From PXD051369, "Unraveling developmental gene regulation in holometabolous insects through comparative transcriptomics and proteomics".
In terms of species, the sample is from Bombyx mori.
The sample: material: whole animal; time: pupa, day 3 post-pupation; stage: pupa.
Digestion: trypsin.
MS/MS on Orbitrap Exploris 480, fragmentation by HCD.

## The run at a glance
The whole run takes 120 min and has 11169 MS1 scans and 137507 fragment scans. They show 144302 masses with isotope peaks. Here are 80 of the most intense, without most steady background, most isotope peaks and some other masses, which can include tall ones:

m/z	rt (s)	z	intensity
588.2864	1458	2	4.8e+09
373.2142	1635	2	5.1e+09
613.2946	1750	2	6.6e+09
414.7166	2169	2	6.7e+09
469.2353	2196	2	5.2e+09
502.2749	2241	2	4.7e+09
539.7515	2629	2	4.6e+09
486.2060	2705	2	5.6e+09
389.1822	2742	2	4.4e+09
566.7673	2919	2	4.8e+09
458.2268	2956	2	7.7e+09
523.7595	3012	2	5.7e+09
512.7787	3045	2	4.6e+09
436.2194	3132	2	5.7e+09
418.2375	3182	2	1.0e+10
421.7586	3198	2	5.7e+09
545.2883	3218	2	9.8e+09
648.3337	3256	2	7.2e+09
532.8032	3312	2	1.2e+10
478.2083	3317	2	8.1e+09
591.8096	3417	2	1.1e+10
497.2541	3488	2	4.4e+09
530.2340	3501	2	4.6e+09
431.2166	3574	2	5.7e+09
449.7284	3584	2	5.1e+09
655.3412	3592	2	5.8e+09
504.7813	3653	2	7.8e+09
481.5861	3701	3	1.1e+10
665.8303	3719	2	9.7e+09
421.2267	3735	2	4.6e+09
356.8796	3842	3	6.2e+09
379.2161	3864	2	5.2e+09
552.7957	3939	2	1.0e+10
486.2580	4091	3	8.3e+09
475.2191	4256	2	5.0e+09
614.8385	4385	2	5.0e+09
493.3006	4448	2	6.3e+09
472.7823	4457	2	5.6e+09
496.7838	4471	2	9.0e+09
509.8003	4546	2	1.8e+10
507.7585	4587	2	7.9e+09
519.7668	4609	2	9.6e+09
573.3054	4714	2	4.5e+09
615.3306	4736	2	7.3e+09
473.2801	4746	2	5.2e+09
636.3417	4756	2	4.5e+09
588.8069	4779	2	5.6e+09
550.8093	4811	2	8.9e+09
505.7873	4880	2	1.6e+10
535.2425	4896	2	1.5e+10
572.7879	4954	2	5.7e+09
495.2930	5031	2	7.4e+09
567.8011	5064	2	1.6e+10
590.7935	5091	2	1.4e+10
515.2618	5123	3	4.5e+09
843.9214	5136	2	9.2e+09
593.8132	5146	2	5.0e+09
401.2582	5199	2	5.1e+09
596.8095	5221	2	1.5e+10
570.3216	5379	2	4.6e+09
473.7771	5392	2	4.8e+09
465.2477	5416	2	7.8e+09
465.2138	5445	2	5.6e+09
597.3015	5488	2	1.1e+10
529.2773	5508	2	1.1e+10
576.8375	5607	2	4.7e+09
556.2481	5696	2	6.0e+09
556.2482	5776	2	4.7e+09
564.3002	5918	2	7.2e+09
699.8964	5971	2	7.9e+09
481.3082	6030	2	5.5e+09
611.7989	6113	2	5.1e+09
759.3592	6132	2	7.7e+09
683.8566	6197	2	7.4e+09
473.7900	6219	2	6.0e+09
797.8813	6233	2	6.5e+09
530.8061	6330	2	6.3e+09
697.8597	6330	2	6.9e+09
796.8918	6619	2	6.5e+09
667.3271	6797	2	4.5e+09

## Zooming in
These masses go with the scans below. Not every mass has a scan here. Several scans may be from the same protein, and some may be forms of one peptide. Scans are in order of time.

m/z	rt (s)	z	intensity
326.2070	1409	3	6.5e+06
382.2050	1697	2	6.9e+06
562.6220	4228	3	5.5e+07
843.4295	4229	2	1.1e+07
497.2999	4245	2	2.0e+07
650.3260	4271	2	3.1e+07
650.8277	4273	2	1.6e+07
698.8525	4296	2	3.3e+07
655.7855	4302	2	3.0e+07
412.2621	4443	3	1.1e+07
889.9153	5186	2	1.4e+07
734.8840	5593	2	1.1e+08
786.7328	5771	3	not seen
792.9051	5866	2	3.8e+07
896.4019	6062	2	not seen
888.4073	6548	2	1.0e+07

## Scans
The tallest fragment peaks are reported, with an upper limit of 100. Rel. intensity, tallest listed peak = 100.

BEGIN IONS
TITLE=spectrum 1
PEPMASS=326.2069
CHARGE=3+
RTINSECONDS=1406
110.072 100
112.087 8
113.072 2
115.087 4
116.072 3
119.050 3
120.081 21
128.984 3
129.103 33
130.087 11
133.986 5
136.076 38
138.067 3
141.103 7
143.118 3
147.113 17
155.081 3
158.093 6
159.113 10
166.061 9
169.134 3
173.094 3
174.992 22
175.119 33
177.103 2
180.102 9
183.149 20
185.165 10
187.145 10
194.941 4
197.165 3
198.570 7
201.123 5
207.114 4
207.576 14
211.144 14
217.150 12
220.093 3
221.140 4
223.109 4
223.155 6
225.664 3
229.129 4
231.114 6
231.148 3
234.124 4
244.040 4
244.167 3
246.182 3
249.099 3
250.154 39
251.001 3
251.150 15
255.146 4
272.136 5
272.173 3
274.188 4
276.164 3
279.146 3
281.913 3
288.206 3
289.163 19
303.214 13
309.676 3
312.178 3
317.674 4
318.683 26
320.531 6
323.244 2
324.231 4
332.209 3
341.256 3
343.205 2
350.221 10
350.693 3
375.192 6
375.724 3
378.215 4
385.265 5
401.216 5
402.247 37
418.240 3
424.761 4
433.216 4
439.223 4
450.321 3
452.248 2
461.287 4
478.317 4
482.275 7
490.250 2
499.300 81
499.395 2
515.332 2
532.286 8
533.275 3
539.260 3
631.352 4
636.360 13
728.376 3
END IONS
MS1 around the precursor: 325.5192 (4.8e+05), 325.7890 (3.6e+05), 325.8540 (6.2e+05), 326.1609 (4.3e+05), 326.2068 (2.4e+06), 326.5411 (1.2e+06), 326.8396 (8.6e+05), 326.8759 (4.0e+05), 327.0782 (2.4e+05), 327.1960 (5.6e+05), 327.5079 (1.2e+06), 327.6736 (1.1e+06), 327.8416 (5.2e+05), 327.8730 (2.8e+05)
Hits:
#1 KVIHPLNR | 0.99
From: Aminopeptidase N-11 (101737010, I3VR82)
Peaks accounted for:
mz,ion
110.072,imm(H)
112.087,imm(R-NH3)
158.093,y(1)-NH3+
175.119,y(1)+
211.144,b(2)-NH3+
223.155,IH-CO internal
231.148,b(4)-NH3++
250.154,y(4)++
251.150,IH internal
272.136,y(2)-NH3+
289.163,y(2)+
318.683,y(5)++
320.531,p-NH3+++
323.244,b(3)-H2O+
324.231,b(3)-NH3+
341.256,b(3)+
350.221,VIH internal
402.247,y(3)+
424.761,y(7)++
450.321,a(4)+
461.287,b(4)-NH3+
478.317,b(4)+
482.275,y(4)-NH3+
499.300,y(4)+
636.360,y(5)+

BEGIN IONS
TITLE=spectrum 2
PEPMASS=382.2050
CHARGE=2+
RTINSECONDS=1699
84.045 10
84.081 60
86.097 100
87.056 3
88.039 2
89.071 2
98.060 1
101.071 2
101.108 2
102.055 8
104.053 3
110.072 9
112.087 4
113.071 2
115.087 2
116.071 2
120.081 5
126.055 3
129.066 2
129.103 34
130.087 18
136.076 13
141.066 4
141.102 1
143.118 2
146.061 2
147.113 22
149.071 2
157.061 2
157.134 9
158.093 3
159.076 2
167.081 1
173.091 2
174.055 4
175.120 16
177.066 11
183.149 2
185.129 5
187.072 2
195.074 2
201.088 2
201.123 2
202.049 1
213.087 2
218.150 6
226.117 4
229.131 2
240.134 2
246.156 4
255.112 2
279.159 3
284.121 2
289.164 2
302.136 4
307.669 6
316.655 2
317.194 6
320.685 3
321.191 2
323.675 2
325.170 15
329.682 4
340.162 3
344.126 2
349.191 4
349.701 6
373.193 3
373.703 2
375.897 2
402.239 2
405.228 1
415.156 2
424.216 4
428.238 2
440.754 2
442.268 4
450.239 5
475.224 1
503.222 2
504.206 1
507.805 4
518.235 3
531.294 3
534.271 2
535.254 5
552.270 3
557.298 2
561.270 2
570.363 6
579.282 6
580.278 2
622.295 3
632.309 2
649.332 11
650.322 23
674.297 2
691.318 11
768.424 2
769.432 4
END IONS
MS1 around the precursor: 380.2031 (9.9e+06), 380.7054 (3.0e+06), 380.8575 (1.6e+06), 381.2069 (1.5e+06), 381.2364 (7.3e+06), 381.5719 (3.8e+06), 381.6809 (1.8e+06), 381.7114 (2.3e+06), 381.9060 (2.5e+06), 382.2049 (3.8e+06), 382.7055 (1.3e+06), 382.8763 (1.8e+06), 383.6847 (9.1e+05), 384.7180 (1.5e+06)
Hits:
#1 IAETMAK | 0.95
From: Aminopeptidase N-11 (101737010, I3VR82)
Peaks accounted for:
mz,ion
84.045,imm(E-H2O)
84.081,imm(K-NH3)
86.097,imm(L/I)
101.108,imm(K)
102.055,imm(E)
104.053,imm(M)
129.103,y(1)-H2O+
130.087,y(1)-NH3+
147.113,y(1)+
157.134,a(2)+
185.129,b(2)+
201.123,y(2)-NH3+
218.150,y(2)+
302.136,AET internal
316.655,y(6)-H2O++
349.191,y(3)+
450.239,y(4)+
561.270,y(5)-H2O+
579.282,y(5)+
632.309,y(6)-H2O+
650.322,y(6)+

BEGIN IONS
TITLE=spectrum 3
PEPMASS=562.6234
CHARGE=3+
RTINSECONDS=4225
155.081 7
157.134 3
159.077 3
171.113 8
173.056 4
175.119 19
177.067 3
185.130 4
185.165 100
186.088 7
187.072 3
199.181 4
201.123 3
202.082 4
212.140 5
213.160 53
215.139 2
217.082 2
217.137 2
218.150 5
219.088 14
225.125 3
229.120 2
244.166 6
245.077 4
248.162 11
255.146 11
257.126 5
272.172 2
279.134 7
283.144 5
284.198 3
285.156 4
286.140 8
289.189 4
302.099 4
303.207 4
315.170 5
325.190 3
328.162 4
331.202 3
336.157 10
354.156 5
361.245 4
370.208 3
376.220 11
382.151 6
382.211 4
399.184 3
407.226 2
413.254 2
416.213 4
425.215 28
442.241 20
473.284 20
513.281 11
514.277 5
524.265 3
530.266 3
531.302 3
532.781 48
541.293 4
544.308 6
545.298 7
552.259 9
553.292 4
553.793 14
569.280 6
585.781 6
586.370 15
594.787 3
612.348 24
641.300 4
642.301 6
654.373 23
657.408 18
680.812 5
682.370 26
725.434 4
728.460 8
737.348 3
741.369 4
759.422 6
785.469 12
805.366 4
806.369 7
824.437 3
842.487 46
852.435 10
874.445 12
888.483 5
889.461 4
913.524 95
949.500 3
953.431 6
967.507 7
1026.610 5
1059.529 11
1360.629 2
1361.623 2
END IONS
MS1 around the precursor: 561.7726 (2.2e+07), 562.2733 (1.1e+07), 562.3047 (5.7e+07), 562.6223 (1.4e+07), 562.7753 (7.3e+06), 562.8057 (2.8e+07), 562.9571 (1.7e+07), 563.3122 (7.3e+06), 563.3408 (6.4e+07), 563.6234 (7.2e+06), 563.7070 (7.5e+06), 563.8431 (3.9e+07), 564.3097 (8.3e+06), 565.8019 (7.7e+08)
Hits:
#1 LVLGDEGQDFVHSAAK | 0.99
From: Aminopeptidase N-11 (101737010, I3VR82)
Peaks accounted for:
mz,ion
185.165,a(2)+
201.123,y(2)-NH3+
213.160,b(2)+
218.150,y(2)+
286.140,LGD internal
289.189,y(3)+
302.099,GDE internal
376.220,y(4)+
513.281,y(5)+
530.266,y(10)++
585.781,y(11)-H2O++
594.787,y(11)++
612.348,y(6)+
680.812,y(13)++
737.348,y(14)++
759.422,y(7)+
874.445,y(8)+
1059.529,y(10)+
1360.629,y(13)+
1361.623,y(13)+ isotope

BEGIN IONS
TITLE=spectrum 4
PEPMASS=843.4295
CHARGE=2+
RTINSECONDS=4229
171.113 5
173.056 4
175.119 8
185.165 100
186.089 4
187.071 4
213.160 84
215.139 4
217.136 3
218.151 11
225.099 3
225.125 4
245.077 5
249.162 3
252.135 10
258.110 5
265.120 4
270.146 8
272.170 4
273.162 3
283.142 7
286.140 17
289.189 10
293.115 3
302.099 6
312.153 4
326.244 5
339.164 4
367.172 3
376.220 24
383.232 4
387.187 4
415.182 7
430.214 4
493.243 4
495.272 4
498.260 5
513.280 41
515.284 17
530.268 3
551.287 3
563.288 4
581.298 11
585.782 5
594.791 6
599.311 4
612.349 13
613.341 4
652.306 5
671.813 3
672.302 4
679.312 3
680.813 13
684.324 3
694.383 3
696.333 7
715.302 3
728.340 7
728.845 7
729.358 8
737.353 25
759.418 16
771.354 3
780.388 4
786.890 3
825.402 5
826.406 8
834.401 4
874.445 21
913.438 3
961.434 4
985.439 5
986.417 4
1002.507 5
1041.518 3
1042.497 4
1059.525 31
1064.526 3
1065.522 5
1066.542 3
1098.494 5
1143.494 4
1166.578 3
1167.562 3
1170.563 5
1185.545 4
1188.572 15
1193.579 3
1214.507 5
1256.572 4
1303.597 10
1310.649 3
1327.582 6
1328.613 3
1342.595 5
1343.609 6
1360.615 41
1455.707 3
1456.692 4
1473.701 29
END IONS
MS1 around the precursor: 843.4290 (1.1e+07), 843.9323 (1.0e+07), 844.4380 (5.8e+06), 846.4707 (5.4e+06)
The same neutral mass as scan 3, at another charge and at about the same time. Recurring here: scan 3's y(7)+, y(8)+, y(10)+, y(10)++, y(11)++, y(13)+, y(13)++ and y(14)++.
Hits:
#1 LVLGDEGQDFVHSAAK | 0.99
From: Aminopeptidase N-11 (101737010, I3VR82)
Peaks accounted for:
mz,ion
171.113,LG internal
173.056,GD internal
185.165,a(2)+
186.089,GQ internal
187.071,EG internal
213.160,b(2)+
218.151,y(2)+
225.099,HS internal
245.077,DE internal
286.140,LGD internal
289.189,y(3)+
302.099,GDE internal
326.244,b(3)+
367.172,HSAA internal
376.220,y(4)+
415.182,LGDE internal
493.243,y(9)-NH3++
495.272,y(5)-H2O+
513.280,y(5)+
530.268,y(10)++
585.782,y(11)-H2O++
594.791,y(11)++
612.349,y(6)+
652.306,y(12)++
671.813,y(13)-H2O++
672.302,y(13)-NH3++
680.813,y(13)++
728.845,y(14)-NH3++
737.353,y(14)++
759.418,y(7)+
786.890,y(15)++
874.445,y(8)+
1002.507,y(9)+
1041.518,y(10)-H2O+
1042.497,y(10)-NH3+
1059.525,y(10)+
1170.563,y(11)-H2O+
1188.572,y(11)+
1303.597,y(12)+
1310.649,b(12)+
1342.595,y(13)-H2O+
1343.609,y(13)-H2O+ isotope
1360.615,y(13)+
1455.707,y(14)-H2O+
1456.692,y(14)-NH3+
1473.701,y(14)+

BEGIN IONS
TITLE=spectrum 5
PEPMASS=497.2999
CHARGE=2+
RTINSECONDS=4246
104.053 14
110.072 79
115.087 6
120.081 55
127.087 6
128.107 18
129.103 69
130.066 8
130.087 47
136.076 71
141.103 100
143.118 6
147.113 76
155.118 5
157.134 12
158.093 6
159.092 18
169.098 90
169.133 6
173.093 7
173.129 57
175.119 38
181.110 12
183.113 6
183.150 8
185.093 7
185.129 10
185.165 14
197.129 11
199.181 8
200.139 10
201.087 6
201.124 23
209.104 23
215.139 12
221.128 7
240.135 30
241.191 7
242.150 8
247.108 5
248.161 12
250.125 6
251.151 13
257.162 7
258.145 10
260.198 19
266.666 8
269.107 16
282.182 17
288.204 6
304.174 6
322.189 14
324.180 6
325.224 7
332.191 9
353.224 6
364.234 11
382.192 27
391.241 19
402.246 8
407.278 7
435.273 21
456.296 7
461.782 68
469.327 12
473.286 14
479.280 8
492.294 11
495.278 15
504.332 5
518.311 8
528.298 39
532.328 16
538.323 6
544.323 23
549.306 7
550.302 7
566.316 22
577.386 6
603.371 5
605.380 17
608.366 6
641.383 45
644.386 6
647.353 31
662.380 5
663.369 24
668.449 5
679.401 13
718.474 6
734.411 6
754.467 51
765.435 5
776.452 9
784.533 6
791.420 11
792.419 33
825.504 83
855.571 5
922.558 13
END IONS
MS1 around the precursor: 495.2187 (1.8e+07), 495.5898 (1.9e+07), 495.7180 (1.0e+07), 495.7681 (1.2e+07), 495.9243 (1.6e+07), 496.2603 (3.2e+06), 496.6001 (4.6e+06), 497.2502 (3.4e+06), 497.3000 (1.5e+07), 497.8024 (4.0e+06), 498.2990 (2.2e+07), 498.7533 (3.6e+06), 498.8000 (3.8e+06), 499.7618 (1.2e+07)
Hits:
#1 APAILHMLK | 0.99
From: Aminopeptidase N-11 (101737010, I3VR82)
Peaks accounted for:
mz,ion
104.053,imm(M)
110.072,imm(H)
129.103,y(1)-H2O+
130.087,y(1)-NH3+
141.103,a(2)+
147.113,y(1)+
157.134,AI-CO internal
169.098,b(2)+
185.129,AI internal
240.135,b(3)+
251.151,LH internal
260.198,y(2)+
269.107,HM internal
282.182,PAI internal
364.234,ILH internal
382.192,LHM internal
391.241,y(3)+
461.782,y(8)++
495.278,ILHM internal
528.298,y(4)+
532.328,PAILH internal
641.383,y(5)+
663.369,PAILHM internal
734.411,b(7)+
754.467,y(6)+
825.504,y(7)+
922.558,y(8)+
Likely co-fragmented peptide: HALLGLLQK (2+), giving b(2)+ 209.104, b(3)+ 322.189, b(4)+ 435.273, b(5)+ 492.294, b(6)+ 605.380, y(7)+ 784.533, y(8)+ 855.571

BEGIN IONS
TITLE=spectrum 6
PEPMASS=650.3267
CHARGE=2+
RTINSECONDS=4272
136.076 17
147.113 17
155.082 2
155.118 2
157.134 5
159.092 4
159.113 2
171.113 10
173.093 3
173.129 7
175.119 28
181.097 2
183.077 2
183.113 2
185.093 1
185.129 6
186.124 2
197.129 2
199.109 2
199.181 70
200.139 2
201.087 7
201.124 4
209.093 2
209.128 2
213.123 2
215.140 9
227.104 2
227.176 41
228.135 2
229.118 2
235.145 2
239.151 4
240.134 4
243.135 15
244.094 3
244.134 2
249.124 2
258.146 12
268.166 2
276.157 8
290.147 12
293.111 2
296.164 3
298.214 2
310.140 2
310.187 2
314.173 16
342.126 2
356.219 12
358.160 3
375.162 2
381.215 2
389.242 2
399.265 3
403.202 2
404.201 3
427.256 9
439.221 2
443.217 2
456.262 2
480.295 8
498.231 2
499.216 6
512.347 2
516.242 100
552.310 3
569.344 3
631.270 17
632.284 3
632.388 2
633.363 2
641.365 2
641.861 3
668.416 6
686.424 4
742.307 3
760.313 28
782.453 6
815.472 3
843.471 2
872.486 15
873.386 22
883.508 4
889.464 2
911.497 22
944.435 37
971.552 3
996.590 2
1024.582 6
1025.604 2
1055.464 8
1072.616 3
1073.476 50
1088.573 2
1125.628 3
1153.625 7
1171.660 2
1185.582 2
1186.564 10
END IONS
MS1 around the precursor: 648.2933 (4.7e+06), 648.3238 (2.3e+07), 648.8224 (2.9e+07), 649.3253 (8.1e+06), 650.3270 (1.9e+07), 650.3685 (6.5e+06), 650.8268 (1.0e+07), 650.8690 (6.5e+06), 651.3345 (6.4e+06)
Hits:
#1 ILEALEDPEDR | 0.99
From: Aminopeptidase N-11 (101737010, I3VR82)
Peaks accounted for:
mz,ion
157.134,AL-CO internal
173.093,EA-CO internal
175.119,y(1)+
183.077,EA-H2O internal
185.129,AL internal
199.109,PE-CO internal
199.181,a(2)+
201.087,EA internal
209.093,PE-H2O internal
215.140,LE-CO internal
227.104,PE internal
227.176,b(2)+
243.135,LE internal
290.147,y(2)+
296.164,LEA-H2O internal
314.173,LEA internal
356.219,b(3)+
358.160,LED internal
427.256,b(4)+
443.217,EALE internal
498.231,y(4)-H2O+
499.216,y(4)-NH3+
516.242,y(4)+
631.270,y(5)+
742.307,y(6)-H2O+
760.313,y(6)+
944.435,y(8)+
1055.464,y(9)-H2O+
1073.476,y(9)+
1186.564,y(10)+

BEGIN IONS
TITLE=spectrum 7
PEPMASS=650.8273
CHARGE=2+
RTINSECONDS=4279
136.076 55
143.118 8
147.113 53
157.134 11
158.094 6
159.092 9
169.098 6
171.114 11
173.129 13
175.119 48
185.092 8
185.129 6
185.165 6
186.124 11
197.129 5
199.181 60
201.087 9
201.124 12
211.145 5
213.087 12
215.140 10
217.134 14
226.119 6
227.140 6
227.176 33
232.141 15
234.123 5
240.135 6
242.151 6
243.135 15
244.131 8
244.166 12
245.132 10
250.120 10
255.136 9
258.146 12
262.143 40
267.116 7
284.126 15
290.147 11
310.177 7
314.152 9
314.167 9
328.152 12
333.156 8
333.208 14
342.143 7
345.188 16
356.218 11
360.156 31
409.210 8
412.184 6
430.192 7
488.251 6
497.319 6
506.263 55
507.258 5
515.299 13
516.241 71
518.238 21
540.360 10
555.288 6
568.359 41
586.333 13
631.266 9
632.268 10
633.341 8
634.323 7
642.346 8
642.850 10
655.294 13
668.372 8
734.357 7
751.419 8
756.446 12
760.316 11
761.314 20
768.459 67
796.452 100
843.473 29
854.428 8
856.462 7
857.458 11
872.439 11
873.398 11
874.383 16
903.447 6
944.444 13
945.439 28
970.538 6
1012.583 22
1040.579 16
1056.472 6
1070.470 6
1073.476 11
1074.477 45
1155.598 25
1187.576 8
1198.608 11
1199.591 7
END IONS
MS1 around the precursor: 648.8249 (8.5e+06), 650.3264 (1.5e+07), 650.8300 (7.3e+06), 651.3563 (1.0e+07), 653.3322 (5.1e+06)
Hits:
#1 ILEALEDPEDR at M+1 | 0.99
From: Aminopeptidase N-11 (101737010, I3VR82)
Peaks accounted for:
mz,ion
158.094,y(1)-NH3+
175.119,y(1)+
199.181,a(2)+
227.176,b(2)+
290.147,y(2)+
356.218,b(3)+
516.241,y(4)+
631.266,y(5)+
632.268,y(5)+ isotope
760.316,y(6)+
761.314,y(6)+ isotope
873.398,y(7)+
944.444,y(8)+
945.439,y(8)+ isotope
1073.476,y(9)+
1074.477,y(9)+ isotope

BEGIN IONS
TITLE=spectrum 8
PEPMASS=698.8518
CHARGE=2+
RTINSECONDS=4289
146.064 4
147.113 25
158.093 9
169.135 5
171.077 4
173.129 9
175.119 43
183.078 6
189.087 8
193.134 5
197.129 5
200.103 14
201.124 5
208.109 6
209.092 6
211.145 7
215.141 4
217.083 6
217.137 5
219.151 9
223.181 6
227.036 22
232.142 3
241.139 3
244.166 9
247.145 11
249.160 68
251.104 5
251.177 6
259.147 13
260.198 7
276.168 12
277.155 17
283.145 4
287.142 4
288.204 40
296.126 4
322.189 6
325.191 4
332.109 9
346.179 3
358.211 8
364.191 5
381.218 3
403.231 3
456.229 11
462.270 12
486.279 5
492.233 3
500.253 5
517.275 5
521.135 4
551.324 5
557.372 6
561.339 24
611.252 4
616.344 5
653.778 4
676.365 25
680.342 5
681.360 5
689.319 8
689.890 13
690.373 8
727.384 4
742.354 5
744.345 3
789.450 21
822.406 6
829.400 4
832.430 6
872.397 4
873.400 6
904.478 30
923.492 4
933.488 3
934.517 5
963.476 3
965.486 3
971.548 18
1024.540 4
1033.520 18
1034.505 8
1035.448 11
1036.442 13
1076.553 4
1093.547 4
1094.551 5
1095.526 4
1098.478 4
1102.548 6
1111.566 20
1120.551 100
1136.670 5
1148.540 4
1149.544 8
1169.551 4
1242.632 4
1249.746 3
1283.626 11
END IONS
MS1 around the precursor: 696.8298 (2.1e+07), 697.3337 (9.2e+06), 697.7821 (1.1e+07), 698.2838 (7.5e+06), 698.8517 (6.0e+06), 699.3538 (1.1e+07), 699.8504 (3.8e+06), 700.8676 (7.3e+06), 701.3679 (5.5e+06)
Hits:
#1 LYSEDLDVTSVR | 0.99
From: Aminopeptidase N-11 (101737010, I3VR82)
Peaks accounted for:
mz,ion
158.093,y(1)-NH3+
171.077,TS-H2O internal
173.129,VT-CO internal
175.119,y(1)+
189.087,TS internal
201.124,VT internal
217.083,SE internal
249.160,a(2)+
251.104,YS internal
259.147,b(2)-H2O+
277.155,b(2)+
332.109,SED internal
346.179,b(3)-H2O+
364.191,b(3)+
462.270,y(4)+
561.339,y(5)+
676.365,y(6)+
789.450,y(7)+
904.478,y(8)+
1033.520,y(9)+
1102.548,y(10)-H2O+
1120.551,y(10)+
1283.626,y(11)+

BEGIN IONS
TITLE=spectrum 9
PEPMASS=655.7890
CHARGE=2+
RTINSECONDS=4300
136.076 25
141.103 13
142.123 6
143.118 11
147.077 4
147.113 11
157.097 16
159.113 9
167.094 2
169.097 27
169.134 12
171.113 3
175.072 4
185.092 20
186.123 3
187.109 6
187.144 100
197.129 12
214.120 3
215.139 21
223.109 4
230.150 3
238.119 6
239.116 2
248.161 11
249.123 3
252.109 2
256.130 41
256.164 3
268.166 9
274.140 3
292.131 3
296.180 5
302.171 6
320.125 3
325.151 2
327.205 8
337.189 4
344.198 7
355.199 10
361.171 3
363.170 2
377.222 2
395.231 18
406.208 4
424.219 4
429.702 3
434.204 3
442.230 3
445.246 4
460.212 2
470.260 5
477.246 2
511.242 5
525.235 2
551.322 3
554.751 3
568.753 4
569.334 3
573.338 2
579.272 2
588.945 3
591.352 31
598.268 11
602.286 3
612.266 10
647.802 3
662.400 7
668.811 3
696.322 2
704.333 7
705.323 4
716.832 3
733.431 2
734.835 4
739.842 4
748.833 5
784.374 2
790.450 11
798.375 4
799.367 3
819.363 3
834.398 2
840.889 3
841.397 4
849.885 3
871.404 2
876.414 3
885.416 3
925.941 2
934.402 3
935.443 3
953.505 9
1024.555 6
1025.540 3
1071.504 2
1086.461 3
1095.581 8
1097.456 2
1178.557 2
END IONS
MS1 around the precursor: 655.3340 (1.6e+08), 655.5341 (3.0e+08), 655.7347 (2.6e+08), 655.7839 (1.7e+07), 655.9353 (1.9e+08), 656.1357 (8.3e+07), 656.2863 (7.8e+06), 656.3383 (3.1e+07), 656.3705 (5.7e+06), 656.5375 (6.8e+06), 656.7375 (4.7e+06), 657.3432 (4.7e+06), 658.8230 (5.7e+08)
Hits:
#1 VNYDDDIWDR | 0.25
From: Aminopeptidase N-11 (101737010, I3VR82), if the peptide is right
Peaks accounted for:
mz,ion
136.076,imm(Y)
186.123,a(2)+
214.120,b(2)+
704.333,y(5)+
819.363,y(6)+
934.402,y(7)+
1097.456,y(8)+

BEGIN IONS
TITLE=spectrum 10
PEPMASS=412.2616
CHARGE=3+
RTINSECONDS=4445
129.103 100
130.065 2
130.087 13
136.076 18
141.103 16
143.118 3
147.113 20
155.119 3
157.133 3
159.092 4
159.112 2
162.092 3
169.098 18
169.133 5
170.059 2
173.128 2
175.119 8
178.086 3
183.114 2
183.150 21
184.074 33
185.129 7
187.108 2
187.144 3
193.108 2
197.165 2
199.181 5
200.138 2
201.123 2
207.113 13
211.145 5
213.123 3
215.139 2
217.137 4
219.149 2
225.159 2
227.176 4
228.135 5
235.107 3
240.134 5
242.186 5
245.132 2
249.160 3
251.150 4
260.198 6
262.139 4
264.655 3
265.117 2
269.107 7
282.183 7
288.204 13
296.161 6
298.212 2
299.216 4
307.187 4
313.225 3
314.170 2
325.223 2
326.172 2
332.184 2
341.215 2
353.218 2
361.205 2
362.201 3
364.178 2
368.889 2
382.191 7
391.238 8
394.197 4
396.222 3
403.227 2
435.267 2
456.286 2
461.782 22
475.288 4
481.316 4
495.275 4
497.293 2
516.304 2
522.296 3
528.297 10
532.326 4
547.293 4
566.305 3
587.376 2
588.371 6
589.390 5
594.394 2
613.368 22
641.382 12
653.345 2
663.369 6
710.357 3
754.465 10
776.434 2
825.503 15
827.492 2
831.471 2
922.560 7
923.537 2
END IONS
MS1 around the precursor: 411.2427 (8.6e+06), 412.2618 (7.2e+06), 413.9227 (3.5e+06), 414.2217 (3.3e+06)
Compared with scan 5, this peptide measures about 241.18 Da heavier. Recurring here: that scan's y(2)+, y(3)+, y(4)+, y(5)+, y(6)+, y(7)+, y(8)+ and y(8)++. Moved by the same mass: scan 5's b(3)+ to 481.316 (b(5)+ here).
Hits:
#1 LKAPAILHMLK | 0.99
From: Aminopeptidase N-11 (101737010, I3VR82)
Peaks accounted for:
mz,ion
129.103,y(1)-H2O+
130.087,y(1)-NH3+
147.113,y(1)+
225.159,b(2)-NH3+
240.134,APA internal
242.186,b(2)+
260.198,y(2)+
264.655,y(4)++
282.183,PAI internal
298.212,AIL internal
313.225,b(3)+
353.218,APAI internal
382.191,LHM internal
391.238,y(3)+
461.782,y(8)++
481.316,b(5)+
495.275,ILHM internal
528.297,y(4)+
532.326,PAILH internal
594.394,b(6)+
641.382,y(5)+
663.369,PAILHM internal
754.465,y(6)+
825.503,y(7)+
922.560,y(8)+

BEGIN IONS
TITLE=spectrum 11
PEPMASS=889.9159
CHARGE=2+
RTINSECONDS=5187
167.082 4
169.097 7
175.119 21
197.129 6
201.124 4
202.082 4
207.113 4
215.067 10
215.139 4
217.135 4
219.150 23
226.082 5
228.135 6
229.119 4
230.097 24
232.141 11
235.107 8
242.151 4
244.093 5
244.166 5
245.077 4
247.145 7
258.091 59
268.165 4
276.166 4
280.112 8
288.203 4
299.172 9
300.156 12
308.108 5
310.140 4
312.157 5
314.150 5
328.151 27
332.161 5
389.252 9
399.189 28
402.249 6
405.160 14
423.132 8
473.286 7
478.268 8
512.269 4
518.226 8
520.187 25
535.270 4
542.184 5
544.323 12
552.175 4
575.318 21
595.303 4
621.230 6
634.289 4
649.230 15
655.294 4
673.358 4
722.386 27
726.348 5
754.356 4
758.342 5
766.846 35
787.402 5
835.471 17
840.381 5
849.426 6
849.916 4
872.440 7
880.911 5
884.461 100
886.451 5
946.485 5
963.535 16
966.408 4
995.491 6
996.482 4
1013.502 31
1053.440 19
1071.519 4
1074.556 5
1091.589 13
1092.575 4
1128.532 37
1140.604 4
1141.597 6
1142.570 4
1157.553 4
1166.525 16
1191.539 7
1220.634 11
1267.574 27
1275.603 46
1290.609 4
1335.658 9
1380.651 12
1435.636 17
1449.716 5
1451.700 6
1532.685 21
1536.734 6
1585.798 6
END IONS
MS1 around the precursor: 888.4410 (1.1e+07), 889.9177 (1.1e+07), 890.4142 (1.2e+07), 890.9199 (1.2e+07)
Hits:
#1 VFPC[Carbamidomethyl]FDEPNEAANIR | 0.99
From: Aminopeptidase N-11 (101737010, I3VR82)
Peaks accounted for:
mz,ion
175.119,y(1)+
219.150,a(2)+
247.145,b(2)+
288.203,y(2)+
299.172,ANI internal
402.249,y(3)+
405.160,FPC[Carbamidomethyl] internal
423.132,C[Carbamidomethyl]FD internal
473.286,y(4)+
520.187,PC[Carbamidomethyl]FD internal
544.323,y(5)+
552.175,C[Carbamidomethyl]FDE internal
649.230,PC[Carbamidomethyl]FDE internal
766.846,y(13)++
787.402,y(7)+
840.381,y(14)++
880.911,p-H2O++
884.461,y(8)+
995.491,y(9)-H2O+
996.482,y(9)-NH3+
1013.502,y(9)+
1128.532,y(10)+
1275.603,y(11)+
1435.636,y(12)+
1532.685,y(13)+
Likely co-fragmented peptide: ENSNDEQQLFGELTR (2+), giving b(2)+ 244.093, y(2)+ 276.166, y(3)+ 389.252, y(5)+ 575.318, y(6)+ 722.386, y(7)+ 835.471, y(8)+ 963.535, y(9)+ 1091.589, y(10)+ 1220.634, y(11)+ 1335.658, y(13)+ 1536.734

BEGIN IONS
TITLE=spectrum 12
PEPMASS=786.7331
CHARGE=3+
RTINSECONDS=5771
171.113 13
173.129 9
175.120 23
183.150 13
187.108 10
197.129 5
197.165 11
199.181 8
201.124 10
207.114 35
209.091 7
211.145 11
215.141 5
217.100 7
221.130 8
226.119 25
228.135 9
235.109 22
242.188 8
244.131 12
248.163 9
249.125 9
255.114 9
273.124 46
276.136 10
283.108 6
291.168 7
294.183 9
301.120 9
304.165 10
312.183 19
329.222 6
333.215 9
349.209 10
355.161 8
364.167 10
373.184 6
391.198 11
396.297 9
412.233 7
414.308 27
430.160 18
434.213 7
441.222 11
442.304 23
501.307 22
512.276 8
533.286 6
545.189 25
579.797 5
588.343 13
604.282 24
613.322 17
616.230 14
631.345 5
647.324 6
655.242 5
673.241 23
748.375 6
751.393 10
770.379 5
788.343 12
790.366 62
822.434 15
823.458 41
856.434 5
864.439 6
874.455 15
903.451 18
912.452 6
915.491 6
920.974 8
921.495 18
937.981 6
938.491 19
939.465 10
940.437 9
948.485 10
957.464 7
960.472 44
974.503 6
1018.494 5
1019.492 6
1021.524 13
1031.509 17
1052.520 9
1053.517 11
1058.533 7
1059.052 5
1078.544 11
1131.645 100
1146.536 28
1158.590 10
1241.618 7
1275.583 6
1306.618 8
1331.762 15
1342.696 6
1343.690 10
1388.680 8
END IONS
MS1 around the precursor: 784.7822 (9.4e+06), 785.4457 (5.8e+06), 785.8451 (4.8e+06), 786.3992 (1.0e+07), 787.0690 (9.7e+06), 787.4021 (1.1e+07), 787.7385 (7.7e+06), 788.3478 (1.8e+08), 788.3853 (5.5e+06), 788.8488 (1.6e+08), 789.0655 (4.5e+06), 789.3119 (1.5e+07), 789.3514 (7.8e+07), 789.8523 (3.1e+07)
Hits:
#1 FSFTPQAHVNYEIPITYTTK at M+1 | 0.85
From: Aminopeptidase N-11 (101737010, I3VR82)
Peaks accounted for:
mz,ion
207.114,a(2)+
217.100,b(2)-H2O+
235.109,b(2)+
248.163,y(2)+
349.209,y(3)+
364.167,b(3)-H2O+
412.233,y(7)++
512.276,y(4)+
613.322,y(5)+
823.458,y(7)+
937.981,y(16)++
1275.583,b(11)-NH3+
1342.696,y(11)+
1343.690,y(11)+ isotope

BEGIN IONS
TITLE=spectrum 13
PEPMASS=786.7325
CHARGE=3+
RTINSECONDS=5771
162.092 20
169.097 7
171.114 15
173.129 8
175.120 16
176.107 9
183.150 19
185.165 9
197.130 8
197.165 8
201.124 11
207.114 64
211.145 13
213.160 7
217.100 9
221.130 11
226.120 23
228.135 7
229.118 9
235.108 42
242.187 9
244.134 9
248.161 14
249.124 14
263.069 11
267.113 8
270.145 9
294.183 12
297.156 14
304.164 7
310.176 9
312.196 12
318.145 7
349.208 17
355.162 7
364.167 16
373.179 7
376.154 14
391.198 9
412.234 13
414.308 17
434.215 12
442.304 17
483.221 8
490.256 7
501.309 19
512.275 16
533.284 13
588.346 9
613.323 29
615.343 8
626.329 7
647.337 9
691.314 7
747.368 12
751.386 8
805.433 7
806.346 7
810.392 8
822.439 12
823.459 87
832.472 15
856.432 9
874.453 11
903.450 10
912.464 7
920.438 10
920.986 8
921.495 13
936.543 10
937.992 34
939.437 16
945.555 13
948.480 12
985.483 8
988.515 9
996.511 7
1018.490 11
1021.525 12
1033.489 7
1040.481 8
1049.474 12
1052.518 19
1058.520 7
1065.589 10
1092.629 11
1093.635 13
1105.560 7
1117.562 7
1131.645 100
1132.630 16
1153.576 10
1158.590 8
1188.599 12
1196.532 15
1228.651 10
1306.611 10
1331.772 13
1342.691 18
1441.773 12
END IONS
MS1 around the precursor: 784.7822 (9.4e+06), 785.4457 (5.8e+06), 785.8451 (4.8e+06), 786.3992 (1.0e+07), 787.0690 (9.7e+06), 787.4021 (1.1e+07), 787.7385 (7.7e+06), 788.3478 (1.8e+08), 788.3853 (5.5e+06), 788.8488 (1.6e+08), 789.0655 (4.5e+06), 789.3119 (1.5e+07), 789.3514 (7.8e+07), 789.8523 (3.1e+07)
Hits:
#1 FSFTPQAHVNYEIPITYTTK at M+1 | 0.99
From: Aminopeptidase N-11 (101737010, I3VR82)
Peaks accounted for:
mz,ion
207.114,a(2)+
217.100,b(2)-H2O+
235.108,b(2)+
248.161,y(2)+
294.183,PIT-H2O internal
297.156,PQA internal
312.196,PIT internal
349.208,y(3)+
364.167,b(3)-H2O+
412.234,y(7)++
434.215,PQAH internal
483.221,b(4)+
512.275,y(4)+
533.284,PQAHV internal
613.323,y(5)+
691.314,b(6)-NH3+
823.459,y(7)+
936.543,y(8)+
937.992,y(16)++
988.515,y(17)++
1065.589,y(9)+
1105.560,y(19)++
1228.651,y(10)+
1342.691,y(11)+
1441.773,y(12)+

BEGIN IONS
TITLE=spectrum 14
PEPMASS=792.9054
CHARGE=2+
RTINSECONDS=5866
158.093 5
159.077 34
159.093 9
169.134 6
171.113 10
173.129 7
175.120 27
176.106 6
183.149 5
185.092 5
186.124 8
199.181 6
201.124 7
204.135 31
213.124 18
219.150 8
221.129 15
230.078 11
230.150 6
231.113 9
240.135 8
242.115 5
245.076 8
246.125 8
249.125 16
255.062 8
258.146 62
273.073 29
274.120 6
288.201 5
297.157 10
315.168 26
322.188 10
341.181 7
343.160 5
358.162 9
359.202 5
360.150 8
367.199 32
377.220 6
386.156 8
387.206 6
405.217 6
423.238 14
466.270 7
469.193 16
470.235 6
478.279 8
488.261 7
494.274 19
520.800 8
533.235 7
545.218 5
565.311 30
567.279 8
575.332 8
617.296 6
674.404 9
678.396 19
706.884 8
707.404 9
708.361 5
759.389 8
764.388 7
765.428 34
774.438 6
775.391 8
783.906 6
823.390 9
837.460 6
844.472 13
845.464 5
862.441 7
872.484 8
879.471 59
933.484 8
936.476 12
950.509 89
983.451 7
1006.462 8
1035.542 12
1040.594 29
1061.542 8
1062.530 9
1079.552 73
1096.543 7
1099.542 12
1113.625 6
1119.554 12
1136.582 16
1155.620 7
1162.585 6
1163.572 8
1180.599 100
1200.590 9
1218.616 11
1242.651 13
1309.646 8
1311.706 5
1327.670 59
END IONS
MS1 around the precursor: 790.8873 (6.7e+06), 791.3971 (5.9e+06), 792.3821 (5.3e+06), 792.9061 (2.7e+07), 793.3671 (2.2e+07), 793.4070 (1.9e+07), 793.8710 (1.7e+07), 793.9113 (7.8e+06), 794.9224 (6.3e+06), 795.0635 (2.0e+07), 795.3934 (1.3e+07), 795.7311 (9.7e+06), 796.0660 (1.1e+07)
Hits:
#1 TGVFTEANSLAATFR | 0.99
From: Aminopeptidase N-11 (101737010, I3VR82)
Peaks accounted for:
mz,ion
158.093,y(1)-NH3+
159.077,b(2)+
173.129,SL-CO internal
175.120,y(1)+
201.124,SL internal
221.129,FT-CO internal
230.150,a(3)+
231.113,FT-H2O internal
240.135,b(3)-H2O+
249.125,FT internal
258.146,b(3)+
297.157,NSL-H2O internal
315.168,NSL internal
322.188,y(2)+
377.220,a(4)+
387.206,b(4)-H2O+
405.217,b(4)+
423.238,y(3)+
494.274,y(4)+
565.311,y(5)+
617.296,b(6)-H2O+
678.396,y(6)+
765.428,y(7)+
783.906,p-H2O++
862.441,y(8)-NH3+
879.471,y(8)+
933.484,y(9)-NH3+
950.509,y(9)+
1061.542,y(10)-H2O+
1062.530,y(10)-NH3+
1079.552,y(10)+
1162.585,b(12)+
1163.572,y(11)-NH3+
1180.599,y(11)+
1327.670,y(12)+

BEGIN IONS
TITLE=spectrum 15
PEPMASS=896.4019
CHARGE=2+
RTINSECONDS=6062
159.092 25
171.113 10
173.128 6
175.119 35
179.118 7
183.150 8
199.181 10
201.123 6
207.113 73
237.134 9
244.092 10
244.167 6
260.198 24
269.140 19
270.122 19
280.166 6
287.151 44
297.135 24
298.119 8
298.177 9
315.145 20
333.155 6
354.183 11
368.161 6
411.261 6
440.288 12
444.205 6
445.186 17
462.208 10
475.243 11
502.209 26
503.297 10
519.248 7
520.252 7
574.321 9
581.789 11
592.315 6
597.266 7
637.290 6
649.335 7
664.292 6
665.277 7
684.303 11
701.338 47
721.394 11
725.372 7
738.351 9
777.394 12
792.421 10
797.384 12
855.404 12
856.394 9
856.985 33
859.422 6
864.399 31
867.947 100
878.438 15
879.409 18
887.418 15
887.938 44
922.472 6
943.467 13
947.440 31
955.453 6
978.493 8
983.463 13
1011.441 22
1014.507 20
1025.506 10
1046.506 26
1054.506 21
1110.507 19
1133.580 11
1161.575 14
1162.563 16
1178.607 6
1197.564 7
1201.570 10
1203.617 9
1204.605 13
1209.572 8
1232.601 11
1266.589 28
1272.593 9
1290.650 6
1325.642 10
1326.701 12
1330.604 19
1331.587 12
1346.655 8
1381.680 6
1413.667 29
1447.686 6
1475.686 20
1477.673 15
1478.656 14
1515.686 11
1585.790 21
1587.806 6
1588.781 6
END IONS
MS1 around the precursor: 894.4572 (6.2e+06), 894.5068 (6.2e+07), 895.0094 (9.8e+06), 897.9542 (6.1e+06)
Hits:
#1 QWFGYVM[Oxidation]YPENWR | 0.99
From: Aminopeptidase N-11 (101737010, I3VR82)
Peaks accounted for:
mz,ion
159.092,imm(W)
175.119,y(1)+
287.151,a(2)+
297.135,b(2)-H2O+
298.119,b(2)-NH3+
315.145,b(2)+
368.161,FGY internal
444.205,b(3)-H2O+
445.186,b(3)-NH3+
462.208,b(3)+
475.243,y(3)+
502.209,b(4)-NH3+
637.290,y(9)++
664.292,b(5)-H2O+
665.277,b(5)-NH3+
684.303,y(5)-NH3+
701.338,y(5)+
864.399,y(6)+
947.440,y(7)-CH4SO+
1011.441,y(7)+
1046.506,y(8)-CH4SO+
1110.507,y(8)+
1209.572,y(9)-CH4SO+
1266.589,y(10)-CH4SO+
1330.604,y(10)+
1413.667,y(11)-CH4SO+
1477.673,y(11)+

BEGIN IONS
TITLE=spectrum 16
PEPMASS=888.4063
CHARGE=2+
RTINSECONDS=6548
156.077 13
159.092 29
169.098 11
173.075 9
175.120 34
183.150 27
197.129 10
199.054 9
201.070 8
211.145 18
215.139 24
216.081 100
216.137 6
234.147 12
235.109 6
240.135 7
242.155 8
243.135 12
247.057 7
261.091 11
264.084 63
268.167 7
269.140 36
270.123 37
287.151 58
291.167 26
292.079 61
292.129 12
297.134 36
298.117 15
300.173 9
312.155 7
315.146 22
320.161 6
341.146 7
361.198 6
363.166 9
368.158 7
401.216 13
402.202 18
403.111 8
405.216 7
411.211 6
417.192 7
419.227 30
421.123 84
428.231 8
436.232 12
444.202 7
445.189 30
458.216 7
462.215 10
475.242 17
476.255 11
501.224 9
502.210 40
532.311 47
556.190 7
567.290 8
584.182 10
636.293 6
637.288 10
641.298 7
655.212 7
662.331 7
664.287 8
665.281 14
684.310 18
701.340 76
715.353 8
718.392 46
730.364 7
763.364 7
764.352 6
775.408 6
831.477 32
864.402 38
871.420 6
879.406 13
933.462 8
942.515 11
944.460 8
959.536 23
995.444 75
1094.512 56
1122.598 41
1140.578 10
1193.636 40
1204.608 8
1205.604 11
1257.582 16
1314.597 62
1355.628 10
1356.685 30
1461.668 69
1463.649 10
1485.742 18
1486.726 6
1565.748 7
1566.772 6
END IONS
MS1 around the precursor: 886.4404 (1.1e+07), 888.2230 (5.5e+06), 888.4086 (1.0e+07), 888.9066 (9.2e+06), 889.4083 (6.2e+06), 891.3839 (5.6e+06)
Relative to scan 15, this peptide measures about 15.99 Da lighter. The peaks in common include that scan's b(2)+, b(3)+, y(1)+, y(3)+, y(5)+ and y(6)+. Moved by the same mass: that scan's y(7)+ to 995.444, y(8)+ to 1094.512, y(10)+ to 1314.597, y(11)+ to 1461.668.
Hits:
#1 QWFGYVMYPENWR | 0.99
From: Aminopeptidase N-11 (101737010, I3VR82)
Peaks accounted for:
mz,ion
159.092,imm(W)
175.120,y(1)+
287.151,a(2)+
297.134,b(2)-H2O+
298.117,b(2)-NH3+
315.146,b(2)+
320.161,GYV internal
341.146,PEN internal
361.198,y(2)+
444.202,b(3)-H2O+
445.189,b(3)-NH3+
458.216,y(3)-NH3+
462.215,b(3)+
475.242,y(3)+
501.224,b(4)-H2O+
502.210,b(4)-NH3+
664.287,b(5)-H2O+
665.281,b(5)-NH3+
684.310,y(5)-NH3+
701.340,y(5)+
763.364,b(6)-H2O+
864.402,y(6)+
879.406,p-H2O++
995.444,y(7)+
1094.512,y(8)+
1257.582,y(9)+
1314.597,y(10)+
1461.668,y(11)+

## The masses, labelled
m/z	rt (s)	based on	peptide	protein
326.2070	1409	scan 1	KVIHPLNR	Aminopeptidase N-11 (I3VR82)
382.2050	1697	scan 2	IAETMAK	Aminopeptidase N-11 (I3VR82)
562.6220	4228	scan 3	LVLGDEGQDFVHSAAK	Aminopeptidase N-11 (I3VR82)
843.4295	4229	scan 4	LVLGDEGQDFVHSAAK	Aminopeptidase N-11 (I3VR82)
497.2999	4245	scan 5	APAILHMLK	Aminopeptidase N-11 (I3VR82)
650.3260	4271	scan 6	ILEALEDPEDR	Aminopeptidase N-11 (I3VR82)
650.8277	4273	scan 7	ILEALEDPEDR at M+1	Aminopeptidase N-11 (I3VR82)
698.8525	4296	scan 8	LYSEDLDVTSVR	Aminopeptidase N-11 (I3VR82)
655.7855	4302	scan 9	VNYDDDIWDR (only a guess)	Aminopeptidase N-11 (I3VR82), if the peptide is right
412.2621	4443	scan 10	LKAPAILHMLK	Aminopeptidase N-11 (I3VR82)
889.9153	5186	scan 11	VFPC[Carbamidomethyl]FDEPNEAANIR	Aminopeptidase N-11 (I3VR82)
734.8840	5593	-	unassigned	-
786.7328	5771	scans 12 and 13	FSFTPQAHVNYEIPITYTTK at M+1	Aminopeptidase N-11 (I3VR82)
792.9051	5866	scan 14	TGVFTEANSLAATFR	Aminopeptidase N-11 (I3VR82)
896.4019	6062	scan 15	QWFGYVM[Oxidation]YPENWR	Aminopeptidase N-11 (I3VR82)
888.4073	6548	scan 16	QWFGYVMYPENWR	Aminopeptidase N-11 (I3VR82)

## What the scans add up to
- Scans 1, 2, 3, 4, 5, 6, 7, 8, 10, 11, 12, 13, 14, 15 and 16: 11 peptides of Aminopeptidase N-11 (101737010, I3VR82). These scans cover residues 133-159, 216-230, 370-389, 469-495, 563-582 and 634-652 of its 987 residues. Scan 9 may belong here too.